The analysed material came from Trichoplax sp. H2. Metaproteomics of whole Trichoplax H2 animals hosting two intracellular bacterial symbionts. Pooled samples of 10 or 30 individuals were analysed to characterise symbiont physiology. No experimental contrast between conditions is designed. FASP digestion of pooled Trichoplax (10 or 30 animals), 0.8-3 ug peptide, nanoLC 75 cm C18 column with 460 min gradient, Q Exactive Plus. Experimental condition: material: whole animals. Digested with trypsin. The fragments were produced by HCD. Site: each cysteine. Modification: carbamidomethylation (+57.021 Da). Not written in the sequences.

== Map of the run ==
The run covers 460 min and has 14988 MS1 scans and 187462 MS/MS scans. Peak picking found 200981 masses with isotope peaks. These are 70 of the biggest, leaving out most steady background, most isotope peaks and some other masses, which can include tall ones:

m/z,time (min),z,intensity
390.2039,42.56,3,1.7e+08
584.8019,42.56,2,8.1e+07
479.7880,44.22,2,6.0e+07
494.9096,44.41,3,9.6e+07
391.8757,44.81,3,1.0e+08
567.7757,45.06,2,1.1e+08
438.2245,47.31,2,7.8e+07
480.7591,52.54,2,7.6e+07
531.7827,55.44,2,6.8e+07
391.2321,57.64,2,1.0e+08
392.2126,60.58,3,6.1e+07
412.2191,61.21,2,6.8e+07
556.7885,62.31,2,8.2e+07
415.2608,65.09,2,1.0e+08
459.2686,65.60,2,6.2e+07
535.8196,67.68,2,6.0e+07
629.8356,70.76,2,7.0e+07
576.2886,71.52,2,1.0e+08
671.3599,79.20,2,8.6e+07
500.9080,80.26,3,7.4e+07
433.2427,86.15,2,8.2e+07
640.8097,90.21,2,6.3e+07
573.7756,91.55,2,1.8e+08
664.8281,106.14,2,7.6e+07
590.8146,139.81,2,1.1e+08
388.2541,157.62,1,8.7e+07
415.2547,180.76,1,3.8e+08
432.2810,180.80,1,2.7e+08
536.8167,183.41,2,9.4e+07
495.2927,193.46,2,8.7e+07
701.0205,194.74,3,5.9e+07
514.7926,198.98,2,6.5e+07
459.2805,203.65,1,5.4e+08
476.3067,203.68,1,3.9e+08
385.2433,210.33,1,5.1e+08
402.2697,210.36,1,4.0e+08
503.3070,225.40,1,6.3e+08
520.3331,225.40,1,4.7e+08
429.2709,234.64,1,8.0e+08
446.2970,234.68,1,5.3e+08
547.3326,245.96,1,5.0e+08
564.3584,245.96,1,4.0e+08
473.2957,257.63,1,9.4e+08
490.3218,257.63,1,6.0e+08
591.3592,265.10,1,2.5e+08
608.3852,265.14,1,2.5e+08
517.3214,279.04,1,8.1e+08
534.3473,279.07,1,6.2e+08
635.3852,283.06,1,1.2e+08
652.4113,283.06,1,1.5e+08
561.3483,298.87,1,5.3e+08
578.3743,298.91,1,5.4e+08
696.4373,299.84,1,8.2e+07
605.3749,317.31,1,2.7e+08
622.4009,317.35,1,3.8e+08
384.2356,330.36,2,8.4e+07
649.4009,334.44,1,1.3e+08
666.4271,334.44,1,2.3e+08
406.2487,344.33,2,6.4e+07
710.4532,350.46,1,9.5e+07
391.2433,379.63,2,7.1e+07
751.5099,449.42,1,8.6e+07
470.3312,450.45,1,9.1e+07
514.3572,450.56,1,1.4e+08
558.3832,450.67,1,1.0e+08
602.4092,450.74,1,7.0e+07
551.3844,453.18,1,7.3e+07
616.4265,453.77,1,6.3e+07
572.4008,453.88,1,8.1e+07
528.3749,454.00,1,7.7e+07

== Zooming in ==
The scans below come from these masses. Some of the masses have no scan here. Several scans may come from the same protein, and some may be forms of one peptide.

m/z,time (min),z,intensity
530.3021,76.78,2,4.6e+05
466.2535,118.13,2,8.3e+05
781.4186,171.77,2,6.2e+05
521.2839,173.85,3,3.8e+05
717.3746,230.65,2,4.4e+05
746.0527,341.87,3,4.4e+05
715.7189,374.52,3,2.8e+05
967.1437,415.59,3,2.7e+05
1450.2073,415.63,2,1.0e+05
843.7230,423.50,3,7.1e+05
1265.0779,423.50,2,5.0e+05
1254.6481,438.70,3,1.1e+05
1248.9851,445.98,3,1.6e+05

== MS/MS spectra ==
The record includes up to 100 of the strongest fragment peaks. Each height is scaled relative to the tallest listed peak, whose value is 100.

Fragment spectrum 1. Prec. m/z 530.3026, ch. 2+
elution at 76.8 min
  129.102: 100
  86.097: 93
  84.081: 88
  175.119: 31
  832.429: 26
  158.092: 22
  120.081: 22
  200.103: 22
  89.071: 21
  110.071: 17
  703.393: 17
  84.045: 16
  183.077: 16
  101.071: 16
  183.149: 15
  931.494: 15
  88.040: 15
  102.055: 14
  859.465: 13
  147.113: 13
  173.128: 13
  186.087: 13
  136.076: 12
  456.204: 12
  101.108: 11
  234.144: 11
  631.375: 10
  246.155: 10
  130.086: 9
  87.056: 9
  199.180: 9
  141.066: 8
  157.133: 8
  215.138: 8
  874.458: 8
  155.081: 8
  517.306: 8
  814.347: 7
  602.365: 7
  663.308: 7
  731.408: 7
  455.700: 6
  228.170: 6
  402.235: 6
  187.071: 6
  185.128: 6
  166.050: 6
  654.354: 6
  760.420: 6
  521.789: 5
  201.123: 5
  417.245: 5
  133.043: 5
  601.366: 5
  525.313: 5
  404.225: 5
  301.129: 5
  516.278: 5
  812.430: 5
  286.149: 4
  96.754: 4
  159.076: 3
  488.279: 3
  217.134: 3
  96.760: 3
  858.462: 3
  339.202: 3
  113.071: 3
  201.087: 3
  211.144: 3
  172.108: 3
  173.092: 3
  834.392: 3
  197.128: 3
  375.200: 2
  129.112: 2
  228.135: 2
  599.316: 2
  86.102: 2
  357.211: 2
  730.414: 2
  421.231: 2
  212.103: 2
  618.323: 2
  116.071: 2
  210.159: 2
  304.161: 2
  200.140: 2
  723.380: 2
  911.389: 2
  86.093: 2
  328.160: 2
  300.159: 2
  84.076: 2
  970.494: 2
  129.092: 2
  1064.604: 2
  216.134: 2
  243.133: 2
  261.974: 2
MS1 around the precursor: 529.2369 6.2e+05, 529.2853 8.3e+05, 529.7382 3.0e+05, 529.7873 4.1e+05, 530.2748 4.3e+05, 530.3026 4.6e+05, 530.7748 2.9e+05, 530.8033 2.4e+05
Hits:
  KVEWLTQR (secure)
Assigned peaks: immonium L/I = 86.097; immonium K-NH3 = 84.081; y1 = 175.119; y6 = 832.429; y1-NH3 = 158.092; y5 = 703.393; immonium E-H2O = 84.045; immonium Q = 101.071; y7 = 931.494; immonium E = 102.055; a1 = 101.108; y4 = 517.306; b2 = 228.170; parent-NH3^2 = 521.789; y3 = 404.225; y2-NH3 = 286.149; b3-H2O = 339.202; b2-NH3 = 211.144; immonium R = 129.112; b3 = 357.211; b2-H2O = 210.159
Likely interfering peptide: AQQELLEAR (2+, m/z 529.29): b2 = 200.103; y2 = 246.155; b3 = 328.160; y3 = 375.200; y4 = 488.279; y5 = 601.366; y7 = 858.462

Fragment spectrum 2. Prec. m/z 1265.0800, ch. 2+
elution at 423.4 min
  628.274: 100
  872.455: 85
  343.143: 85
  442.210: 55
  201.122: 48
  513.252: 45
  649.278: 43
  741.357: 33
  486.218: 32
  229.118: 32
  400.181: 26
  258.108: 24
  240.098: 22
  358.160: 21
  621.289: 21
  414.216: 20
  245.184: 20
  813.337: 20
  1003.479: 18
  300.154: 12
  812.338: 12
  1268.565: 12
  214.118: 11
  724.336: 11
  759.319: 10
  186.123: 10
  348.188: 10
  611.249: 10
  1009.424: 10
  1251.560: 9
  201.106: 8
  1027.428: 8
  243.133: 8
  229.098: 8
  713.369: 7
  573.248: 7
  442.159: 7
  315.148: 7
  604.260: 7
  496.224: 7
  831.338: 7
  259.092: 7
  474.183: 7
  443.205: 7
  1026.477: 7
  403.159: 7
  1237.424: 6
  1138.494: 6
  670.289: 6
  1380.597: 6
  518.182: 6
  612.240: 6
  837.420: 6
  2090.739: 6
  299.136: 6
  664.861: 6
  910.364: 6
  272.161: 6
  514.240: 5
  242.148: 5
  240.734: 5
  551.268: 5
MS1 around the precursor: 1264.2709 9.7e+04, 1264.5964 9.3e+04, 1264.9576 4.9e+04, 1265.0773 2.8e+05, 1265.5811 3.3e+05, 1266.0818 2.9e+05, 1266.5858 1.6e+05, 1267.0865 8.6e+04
Hits:
  DIEQYYNTQIEEMPMNVADLI (secure)
Assigned peaks: int. PMNVAD = 628.274; y8 = 872.455; int. PMN = 343.143; int. PMNV = 442.210; a2 = 201.122; b5 = 649.278; b4 = 486.218; b2 = 229.118; int. NVAD = 400.181; b3 = 358.160; y2 = 245.184; y9 = 1003.479; int. ADL = 300.154; b6 = 812.338; b10 = 1268.565; b8-H2O = 1009.424; b10-NH3 = 1251.560; b8 = 1027.428; int. MPMN = 474.183; b11-NH3 = 1380.597

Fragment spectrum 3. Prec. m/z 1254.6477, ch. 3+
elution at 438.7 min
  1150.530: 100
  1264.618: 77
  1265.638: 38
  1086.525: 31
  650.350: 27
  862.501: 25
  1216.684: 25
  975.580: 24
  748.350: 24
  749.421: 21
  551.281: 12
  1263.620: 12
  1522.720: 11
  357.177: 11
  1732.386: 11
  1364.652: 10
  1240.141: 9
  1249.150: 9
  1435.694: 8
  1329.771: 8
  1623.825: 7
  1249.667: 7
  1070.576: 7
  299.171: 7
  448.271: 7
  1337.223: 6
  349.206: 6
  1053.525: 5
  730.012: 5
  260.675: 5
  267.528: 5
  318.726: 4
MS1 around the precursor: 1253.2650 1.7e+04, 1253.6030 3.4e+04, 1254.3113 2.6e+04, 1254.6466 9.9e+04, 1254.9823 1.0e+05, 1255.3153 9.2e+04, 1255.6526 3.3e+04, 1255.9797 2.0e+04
Hits:
  DQIYDIFQQLPPDIQVVLLSATIPDDVM(+15.99)EVTTK picked at isotope +1 (probable)
Assigned peaks: y10 = 1150.530; b10 = 1264.618; y10-CH4SO = 1086.525; int. PPDIQV = 650.350; b6 = 748.350; int. PPDIQ = 551.281; y11 = 1263.620; y14 = 1522.720; b3 = 357.177; y12 = 1364.652; y23-H2O^2 = 1240.141; y23^2 = 1249.150; y13 = 1435.694; y4 = 448.271; y3 = 349.206

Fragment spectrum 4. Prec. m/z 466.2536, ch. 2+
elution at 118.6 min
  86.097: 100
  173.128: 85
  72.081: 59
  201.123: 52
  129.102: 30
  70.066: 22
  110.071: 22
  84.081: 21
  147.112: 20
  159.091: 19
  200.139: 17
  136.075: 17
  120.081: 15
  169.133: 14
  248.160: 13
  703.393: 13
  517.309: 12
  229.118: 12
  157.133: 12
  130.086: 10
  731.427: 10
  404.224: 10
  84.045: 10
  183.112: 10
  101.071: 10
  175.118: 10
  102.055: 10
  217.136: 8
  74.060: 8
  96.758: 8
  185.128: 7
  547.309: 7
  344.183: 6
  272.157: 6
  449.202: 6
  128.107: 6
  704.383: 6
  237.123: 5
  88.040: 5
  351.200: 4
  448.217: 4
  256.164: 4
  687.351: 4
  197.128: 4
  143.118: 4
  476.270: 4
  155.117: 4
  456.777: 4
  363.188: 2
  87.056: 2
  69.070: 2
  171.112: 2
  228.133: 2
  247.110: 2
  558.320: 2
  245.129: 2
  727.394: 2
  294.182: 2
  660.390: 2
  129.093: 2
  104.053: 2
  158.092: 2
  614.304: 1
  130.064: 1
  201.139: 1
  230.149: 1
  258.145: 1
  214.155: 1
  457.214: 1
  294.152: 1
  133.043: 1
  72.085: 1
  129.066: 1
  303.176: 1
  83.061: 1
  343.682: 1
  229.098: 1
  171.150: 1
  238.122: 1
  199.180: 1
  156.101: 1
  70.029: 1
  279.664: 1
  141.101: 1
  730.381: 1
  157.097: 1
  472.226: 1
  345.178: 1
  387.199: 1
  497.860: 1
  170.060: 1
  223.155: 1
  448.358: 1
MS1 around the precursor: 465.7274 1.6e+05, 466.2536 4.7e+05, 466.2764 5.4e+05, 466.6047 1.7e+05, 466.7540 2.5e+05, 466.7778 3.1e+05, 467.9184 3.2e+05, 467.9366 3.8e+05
Relative to scan 1, this peptide measures about 128.10 Da lighter. Shared peaks include that scan's y1, y3, y4 and y5. Shifted by that mass: scan 1's b3 to 229.118 (b2 here).
Hits:
  VEWLTQR (probable)
Assigned peaks: immonium L/I = 86.097; immonium V = 72.081; a2 = 201.123; immonium W = 159.091; y5 = 703.393; y4 = 517.309; b2 = 229.118; y3 = 404.224; immonium E-H2O = 84.045; immonium Q = 101.071; y1 = 175.118; immonium E = 102.055; immonium T = 74.060; y1-NH3 = 158.092; y2 = 303.176; y5-NH3^2 = 343.682; a3 = 387.199

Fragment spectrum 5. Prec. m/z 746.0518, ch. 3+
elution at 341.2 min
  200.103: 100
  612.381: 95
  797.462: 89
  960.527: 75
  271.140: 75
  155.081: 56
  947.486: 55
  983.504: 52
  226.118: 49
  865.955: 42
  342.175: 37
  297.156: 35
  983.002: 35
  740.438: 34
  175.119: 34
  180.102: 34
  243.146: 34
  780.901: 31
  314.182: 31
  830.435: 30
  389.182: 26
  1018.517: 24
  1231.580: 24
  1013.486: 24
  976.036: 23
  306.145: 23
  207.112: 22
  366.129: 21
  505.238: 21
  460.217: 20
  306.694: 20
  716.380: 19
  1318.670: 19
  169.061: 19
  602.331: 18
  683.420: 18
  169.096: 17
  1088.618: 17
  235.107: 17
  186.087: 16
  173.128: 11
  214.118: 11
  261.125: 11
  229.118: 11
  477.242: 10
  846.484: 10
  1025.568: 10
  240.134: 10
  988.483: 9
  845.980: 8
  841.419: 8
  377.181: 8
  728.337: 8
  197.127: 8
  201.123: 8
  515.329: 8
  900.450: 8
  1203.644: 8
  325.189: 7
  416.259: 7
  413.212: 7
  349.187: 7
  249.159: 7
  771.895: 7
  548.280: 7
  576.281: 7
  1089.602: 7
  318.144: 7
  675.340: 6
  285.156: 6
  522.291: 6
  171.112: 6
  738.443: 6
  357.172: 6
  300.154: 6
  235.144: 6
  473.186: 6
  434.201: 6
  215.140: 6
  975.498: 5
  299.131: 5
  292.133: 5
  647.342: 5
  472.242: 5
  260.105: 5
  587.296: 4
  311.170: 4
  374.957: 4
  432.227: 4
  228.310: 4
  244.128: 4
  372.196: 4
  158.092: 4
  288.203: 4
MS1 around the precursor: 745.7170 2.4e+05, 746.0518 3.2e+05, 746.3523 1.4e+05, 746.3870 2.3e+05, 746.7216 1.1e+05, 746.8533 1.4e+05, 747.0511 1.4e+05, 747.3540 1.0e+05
Hits: none found

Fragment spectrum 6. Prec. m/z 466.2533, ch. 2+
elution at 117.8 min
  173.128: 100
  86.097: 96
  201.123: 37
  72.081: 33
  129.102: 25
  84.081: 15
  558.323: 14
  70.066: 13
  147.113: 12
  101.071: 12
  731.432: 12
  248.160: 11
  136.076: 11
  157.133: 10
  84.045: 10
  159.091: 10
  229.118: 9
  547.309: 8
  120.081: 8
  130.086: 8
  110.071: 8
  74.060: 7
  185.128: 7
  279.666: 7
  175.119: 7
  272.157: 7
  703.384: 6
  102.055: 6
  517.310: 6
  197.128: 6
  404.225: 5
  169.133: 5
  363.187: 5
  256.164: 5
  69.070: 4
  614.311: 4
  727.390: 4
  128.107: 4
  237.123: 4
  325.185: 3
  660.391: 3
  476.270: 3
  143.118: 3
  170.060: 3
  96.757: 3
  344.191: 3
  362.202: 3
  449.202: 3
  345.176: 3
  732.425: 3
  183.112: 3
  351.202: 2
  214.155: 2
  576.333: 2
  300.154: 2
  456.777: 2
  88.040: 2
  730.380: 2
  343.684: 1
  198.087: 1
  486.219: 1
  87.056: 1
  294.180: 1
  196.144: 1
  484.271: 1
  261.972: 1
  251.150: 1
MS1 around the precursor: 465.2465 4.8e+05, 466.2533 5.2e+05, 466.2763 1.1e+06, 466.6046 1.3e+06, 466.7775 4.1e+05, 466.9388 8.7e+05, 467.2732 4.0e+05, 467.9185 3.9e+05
Same precursor as scan 4. Shared peaks include that scan's b2, y1, y3, y4 and y5.
Hits:
  VEWLTQR (probable)
Assigned peaks: immonium L/I = 86.097; a2 = 201.123; immonium V = 72.081; immonium Q = 101.071; immonium E-H2O = 84.045; immonium W = 159.091; b2 = 229.118; immonium T = 74.060; y1 = 175.119; y5 = 703.384; immonium E = 102.055; y4 = 517.310; y3 = 404.225; y5-NH3^2 = 343.684

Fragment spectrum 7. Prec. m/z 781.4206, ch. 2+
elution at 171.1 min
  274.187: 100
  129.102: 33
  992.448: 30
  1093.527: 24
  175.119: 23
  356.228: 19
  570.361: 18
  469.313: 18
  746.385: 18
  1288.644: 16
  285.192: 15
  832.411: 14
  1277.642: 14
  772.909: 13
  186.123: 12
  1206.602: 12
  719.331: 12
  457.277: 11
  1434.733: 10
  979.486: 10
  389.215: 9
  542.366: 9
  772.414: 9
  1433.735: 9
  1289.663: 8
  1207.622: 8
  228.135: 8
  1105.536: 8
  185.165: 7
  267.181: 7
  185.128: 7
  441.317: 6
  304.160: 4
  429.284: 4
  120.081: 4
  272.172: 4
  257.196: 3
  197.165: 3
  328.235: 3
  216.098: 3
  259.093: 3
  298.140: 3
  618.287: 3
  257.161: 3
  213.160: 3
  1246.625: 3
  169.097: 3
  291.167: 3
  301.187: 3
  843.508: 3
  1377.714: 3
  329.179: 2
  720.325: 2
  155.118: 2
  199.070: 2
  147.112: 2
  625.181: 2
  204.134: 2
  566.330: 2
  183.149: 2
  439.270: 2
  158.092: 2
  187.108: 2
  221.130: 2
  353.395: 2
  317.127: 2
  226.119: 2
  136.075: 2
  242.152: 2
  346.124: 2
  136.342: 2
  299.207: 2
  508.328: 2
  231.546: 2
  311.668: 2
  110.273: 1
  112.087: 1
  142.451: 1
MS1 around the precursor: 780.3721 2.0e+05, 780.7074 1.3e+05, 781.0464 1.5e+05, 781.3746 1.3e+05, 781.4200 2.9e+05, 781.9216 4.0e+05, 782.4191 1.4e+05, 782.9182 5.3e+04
Hits:
  KGVAINFLTNDDVR (secure)
Assigned peaks: y2 = 274.187; y9 = 1093.527; y1 = 175.119; b4 = 356.228; b5 = 469.313; b12 = 1288.644; b3 = 285.192; y7 = 832.411; y11 = 1277.642; parent-NH3^2 = 772.909; b2 = 186.123; y10 = 1206.602; y6 = 719.331; y13+i = 1434.733; y8 = 979.486; y3 = 389.215; parent-H2O^2 = 772.414; y13 = 1433.735; int. IN = 228.135; b3-H2O = 267.181; int. AI = 185.128; a5 = 441.317; immonium F = 120.081; a3 = 257.196; a4 = 328.235; int. TN = 216.098; y5 = 618.287; y2-NH3 = 257.161; b2-NH3 = 169.097; b8 = 843.508; int. LTN = 329.179; b6-NH3 = 566.330; y1-NH3 = 158.092; immonium R-NH3 = 112.087
Likely interfering peptide: KGTGIIPSPMFEER (2+, m/z 781.40): y2 = 304.160; b5 = 457.277; b6 = 570.361; y8 = 992.448; y9 = 1105.536

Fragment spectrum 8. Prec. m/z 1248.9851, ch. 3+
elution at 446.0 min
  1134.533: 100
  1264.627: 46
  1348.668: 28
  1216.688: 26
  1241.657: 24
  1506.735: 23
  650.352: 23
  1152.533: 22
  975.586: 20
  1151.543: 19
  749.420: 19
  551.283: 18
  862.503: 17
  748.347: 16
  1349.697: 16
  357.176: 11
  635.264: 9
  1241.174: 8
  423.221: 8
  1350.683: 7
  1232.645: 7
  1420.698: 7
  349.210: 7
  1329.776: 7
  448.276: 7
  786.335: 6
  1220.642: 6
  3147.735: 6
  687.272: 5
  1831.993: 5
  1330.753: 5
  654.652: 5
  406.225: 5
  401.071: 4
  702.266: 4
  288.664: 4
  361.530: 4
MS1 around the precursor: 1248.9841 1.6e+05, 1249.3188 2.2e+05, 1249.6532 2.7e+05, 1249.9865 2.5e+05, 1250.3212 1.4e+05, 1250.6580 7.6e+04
Hits:
  DQIYDIFQQLPPDIQVVLLSATIPDDVMEVTTK (probable)
Assigned peaks: y10 = 1134.533; b10 = 1264.627; y12 = 1348.668; y14 = 1506.735; int. PPDIQV = 650.352; b9 = 1151.543; int. PPDIQ = 551.283; b6 = 748.347; b3 = 357.176; b5 = 635.264; y23^2 = 1241.174; int. LPPD = 423.221; y23-NH3^2 = 1232.645; y3 = 349.210; y4 = 448.276; y17 = 1831.993

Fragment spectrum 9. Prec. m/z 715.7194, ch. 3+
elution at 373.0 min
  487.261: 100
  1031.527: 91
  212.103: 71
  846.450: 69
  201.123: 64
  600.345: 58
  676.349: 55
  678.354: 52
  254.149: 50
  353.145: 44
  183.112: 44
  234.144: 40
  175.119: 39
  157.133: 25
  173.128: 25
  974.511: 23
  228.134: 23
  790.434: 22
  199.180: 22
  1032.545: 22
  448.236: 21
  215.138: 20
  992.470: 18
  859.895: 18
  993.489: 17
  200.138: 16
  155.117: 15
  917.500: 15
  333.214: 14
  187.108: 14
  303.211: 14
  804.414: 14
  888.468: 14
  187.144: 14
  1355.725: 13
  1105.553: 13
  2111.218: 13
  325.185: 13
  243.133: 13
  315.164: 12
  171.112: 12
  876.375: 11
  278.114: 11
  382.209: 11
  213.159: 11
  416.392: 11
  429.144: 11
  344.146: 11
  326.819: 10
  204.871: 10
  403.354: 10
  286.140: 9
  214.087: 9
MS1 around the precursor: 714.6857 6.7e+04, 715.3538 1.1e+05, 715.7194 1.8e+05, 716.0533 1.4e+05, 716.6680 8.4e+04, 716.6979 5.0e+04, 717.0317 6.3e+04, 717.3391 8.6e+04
Hits:
  GIDVQQVSLVINYDIPTNR picked at isotope +1 (probable)
Assigned peaks: y4 = 487.261; y5 = 600.345; y1 = 175.119; y8 = 992.470; y9 = 1105.553; b2 = 171.112; b3 = 286.140

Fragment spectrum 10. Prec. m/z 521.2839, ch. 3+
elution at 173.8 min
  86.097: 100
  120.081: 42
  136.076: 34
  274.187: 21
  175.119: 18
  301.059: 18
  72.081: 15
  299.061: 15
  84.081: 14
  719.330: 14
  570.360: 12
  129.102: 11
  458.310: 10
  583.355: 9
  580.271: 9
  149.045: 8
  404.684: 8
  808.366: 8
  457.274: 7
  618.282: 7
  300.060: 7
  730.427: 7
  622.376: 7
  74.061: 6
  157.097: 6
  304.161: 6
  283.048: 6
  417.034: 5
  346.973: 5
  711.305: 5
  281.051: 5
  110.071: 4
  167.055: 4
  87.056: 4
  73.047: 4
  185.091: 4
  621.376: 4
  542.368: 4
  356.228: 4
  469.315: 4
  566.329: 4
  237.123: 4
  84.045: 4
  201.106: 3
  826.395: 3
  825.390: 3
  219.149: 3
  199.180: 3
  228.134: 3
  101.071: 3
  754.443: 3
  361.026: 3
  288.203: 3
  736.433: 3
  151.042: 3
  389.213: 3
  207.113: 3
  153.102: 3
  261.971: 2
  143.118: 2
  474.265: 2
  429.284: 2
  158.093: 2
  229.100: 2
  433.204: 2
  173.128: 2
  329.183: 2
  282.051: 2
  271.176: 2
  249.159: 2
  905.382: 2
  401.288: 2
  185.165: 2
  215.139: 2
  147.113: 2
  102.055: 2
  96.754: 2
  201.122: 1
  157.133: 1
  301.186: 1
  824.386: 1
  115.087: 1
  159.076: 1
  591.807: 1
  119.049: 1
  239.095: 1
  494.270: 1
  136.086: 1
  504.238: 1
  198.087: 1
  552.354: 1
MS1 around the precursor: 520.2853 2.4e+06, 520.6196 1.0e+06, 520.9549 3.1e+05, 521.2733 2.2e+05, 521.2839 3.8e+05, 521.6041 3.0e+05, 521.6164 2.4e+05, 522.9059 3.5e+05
Same neutral mass as scan 7, in a different charge state, but 3 min later. Recurring here: scan 7's b4, b5, y1, y2, y3, y5 and y6.
Hits:
  KGVAINFLTNDDVR (secure)
Assigned peaks: immonium L/I = 86.097; immonium F = 120.081; y2 = 274.187; y1 = 175.119; immonium V = 72.081; immonium K-NH3 = 84.081; y6 = 719.330; int. GV-CO = 129.102; b6 = 583.355; y5 = 618.282; b7 = 730.427; immonium T = 74.061; int. GV = 157.097; immonium N = 87.056; b4 = 356.228; b5 = 469.315; b6-NH3 = 566.329; int. IN = 228.134; y3 = 389.213; y1-NH3 = 158.093; int. LTN = 329.183; int. LT = 215.139; y4 = 504.238
Likely interfering peptide: KGTGIIPSPMFEER (3+, m/z 521.27): y2 = 304.161; y3 = 433.204; b5 = 457.274; b6 = 570.360; y4 = 580.271; b8 = 754.443; y6 = 808.366

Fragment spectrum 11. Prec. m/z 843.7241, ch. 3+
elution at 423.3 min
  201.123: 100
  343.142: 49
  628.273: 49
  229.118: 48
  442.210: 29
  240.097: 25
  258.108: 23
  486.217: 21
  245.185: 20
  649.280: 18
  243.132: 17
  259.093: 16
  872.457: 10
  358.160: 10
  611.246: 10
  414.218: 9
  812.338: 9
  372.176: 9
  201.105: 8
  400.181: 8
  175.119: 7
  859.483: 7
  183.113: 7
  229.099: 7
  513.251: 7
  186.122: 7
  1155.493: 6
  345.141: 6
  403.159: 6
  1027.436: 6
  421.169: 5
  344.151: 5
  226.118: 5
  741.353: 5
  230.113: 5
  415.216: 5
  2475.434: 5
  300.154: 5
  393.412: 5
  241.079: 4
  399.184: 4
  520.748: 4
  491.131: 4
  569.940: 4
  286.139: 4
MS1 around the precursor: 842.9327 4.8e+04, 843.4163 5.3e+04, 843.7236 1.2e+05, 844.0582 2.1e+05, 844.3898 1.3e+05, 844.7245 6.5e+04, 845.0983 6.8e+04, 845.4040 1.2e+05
The same neutral mass as scan 2, at another charge and at about the same time. Shared peaks include scan 2's b2, b3, b4, b5, b6, b8, y2 and y8.
Hits:
  DIEQYYNTQIEEMPMNVADLI (probable)
Assigned peaks: a2 = 201.123; int. PMN = 343.142; int. PMNVAD = 628.273; b2 = 229.118; int. PMNV = 442.210; b4 = 486.217; y2 = 245.185; b5 = 649.280; y8 = 872.457; b3 = 358.160; b6 = 812.338; int. IEE = 372.176; int. NVAD = 400.181; int. PMNVA = 513.251; b9 = 1155.493; int. EQY-H2O = 403.159; b8 = 1027.436; int. EQY = 421.169; int. ADL = 300.154; int. VAD = 286.139

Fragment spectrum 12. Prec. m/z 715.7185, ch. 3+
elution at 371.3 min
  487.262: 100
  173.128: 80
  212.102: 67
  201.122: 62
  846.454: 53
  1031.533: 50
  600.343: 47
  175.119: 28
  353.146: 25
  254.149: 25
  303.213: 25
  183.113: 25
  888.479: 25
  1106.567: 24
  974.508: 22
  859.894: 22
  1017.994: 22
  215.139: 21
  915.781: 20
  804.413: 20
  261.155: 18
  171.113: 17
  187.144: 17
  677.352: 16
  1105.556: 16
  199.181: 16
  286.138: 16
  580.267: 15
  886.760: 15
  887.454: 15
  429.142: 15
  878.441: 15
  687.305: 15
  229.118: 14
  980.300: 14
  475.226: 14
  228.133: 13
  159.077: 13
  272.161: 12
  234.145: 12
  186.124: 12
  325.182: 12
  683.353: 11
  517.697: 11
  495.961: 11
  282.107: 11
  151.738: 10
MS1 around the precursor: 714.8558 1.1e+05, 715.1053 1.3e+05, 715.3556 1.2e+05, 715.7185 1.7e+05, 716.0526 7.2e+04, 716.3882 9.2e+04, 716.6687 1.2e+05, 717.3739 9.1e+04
Hits:
  GIDVQQVSLVINYDIPTNR picked at isotope +1 (probable)
Assigned peaks: y4 = 487.262; y5 = 600.343; y1 = 175.119; y9+i = 1106.567; b2 = 171.113; y9 = 1105.556; b3 = 286.138; y7 = 878.441

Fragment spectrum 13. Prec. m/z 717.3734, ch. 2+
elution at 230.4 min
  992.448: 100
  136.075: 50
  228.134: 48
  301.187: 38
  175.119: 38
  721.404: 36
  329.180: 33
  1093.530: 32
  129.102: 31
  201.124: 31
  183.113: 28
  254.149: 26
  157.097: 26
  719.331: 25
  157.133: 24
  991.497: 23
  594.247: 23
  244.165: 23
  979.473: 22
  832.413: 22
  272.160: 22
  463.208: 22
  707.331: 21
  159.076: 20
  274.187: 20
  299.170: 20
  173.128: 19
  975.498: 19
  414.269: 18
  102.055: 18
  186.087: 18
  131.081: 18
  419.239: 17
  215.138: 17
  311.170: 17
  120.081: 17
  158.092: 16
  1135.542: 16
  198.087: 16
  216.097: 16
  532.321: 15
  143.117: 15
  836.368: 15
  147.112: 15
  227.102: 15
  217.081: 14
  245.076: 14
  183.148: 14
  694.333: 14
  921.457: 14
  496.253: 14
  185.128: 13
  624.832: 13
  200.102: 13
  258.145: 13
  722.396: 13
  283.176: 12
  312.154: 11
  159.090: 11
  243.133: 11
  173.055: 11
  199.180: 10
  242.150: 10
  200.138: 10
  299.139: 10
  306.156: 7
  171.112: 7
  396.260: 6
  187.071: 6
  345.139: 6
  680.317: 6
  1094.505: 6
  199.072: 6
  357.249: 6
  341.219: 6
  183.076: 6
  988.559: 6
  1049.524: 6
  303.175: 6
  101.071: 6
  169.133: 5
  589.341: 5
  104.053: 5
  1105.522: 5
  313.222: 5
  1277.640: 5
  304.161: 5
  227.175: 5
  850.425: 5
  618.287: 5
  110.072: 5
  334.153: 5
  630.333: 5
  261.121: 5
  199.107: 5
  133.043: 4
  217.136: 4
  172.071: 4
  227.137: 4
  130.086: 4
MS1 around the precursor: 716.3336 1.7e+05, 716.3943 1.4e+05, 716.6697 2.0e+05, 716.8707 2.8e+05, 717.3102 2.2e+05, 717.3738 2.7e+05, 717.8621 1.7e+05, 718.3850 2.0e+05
Compared with scan 7, this peptide measures about 128.09 Da lighter. Shared peaks include scan 7's y1, y2, y5, y6, y7, y8, y9 and y11. Shifted by that mass: scan 7's b3 to 157.097 (b2 here), b4 to 228.134 (b3 here), b5 to 341.219 (b4 here).
Hits:
  GVAINFLTNDDVR (secure)
Assigned peaks: b3 = 228.134; y1 = 175.119; int. LTN = 329.180; y9 = 1093.530; a2 = 129.102; b2 = 157.097; y6 = 719.331; y8 = 979.473; y7 = 832.413; y2 = 274.187; int. AIN = 299.170; int. LTN-H2O = 311.170; immonium F = 120.081; y1-NH3 = 158.092; a3 = 200.138; b4 = 341.219; a4 = 313.222; y11 = 1277.640; y5 = 618.287

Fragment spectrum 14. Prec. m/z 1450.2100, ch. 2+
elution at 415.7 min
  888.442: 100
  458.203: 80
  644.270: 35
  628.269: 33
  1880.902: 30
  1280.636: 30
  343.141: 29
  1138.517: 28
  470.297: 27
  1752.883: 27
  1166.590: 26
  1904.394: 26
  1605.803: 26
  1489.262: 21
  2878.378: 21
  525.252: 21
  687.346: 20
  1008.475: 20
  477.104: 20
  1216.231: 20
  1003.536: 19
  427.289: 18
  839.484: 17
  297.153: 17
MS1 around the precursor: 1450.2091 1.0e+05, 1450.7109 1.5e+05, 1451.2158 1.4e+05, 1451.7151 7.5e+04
Hits:
  LLKDIEQYYNTQIEEMPM(+15.99)NVADLI (probable)
Assigned peaks: y8 = 888.442; int. PM(+15.99)NV = 458.203; b15 = 1880.902; b10 = 1280.636; b4 = 470.297; b9 = 1166.590; b13-NH3 = 1605.803; b8 = 1003.536

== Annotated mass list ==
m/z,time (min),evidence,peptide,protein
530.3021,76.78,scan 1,KVEWLTQR,RNA helicase (B3S7L7)
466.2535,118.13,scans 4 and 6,VEWLTQR,RNA helicase (B3S7L7)
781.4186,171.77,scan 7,KGVAINFLTNDDVR,RNA helicase (B3S7L7)
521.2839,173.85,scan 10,KGVAINFLTNDDVR,RNA helicase (B3S7L7)
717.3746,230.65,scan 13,GVAINFLTNDDVR,RNA helicase (B3S7L7)
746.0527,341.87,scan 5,unknown,-
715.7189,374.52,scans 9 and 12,GIDVQQVSLVINYDIPTNR picked at isotope +1,RNA helicase (B3S7L7)
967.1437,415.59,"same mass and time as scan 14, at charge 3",LLKDIEQYYNTQIEEMPM(+15.99)NVADLI,RNA helicase (B3S7L7)
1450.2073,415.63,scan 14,LLKDIEQYYNTQIEEMPM(+15.99)NVADLI,RNA helicase (B3S7L7)
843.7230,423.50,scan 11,DIEQYYNTQIEEMPMNVADLI,RNA helicase (B3S7L7)
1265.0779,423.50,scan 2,DIEQYYNTQIEEMPMNVADLI,RNA helicase (B3S7L7)
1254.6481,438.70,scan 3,DQIYDIFQQLPPDIQVVLLSATIPDDVM(+15.99)EVTTK picked at isotope +1,RNA helicase (B3S7L7)
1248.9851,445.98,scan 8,DQIYDIFQQLPPDIQVVLLSATIPDDVMEVTTK,RNA helicase (B3S7L7)

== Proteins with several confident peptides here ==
- Scans 1, 2, 3, 4, 6, 7, 8, 9, 10, 11, 12, 13 and 14: 8 peptides of RNA helicase (TRIADDRAFT_38231, B3S7L7, Trichoplax adhaerens). These scans cover residues 8-40, 98-105, 149-167 and 183-220 of its 220 residues.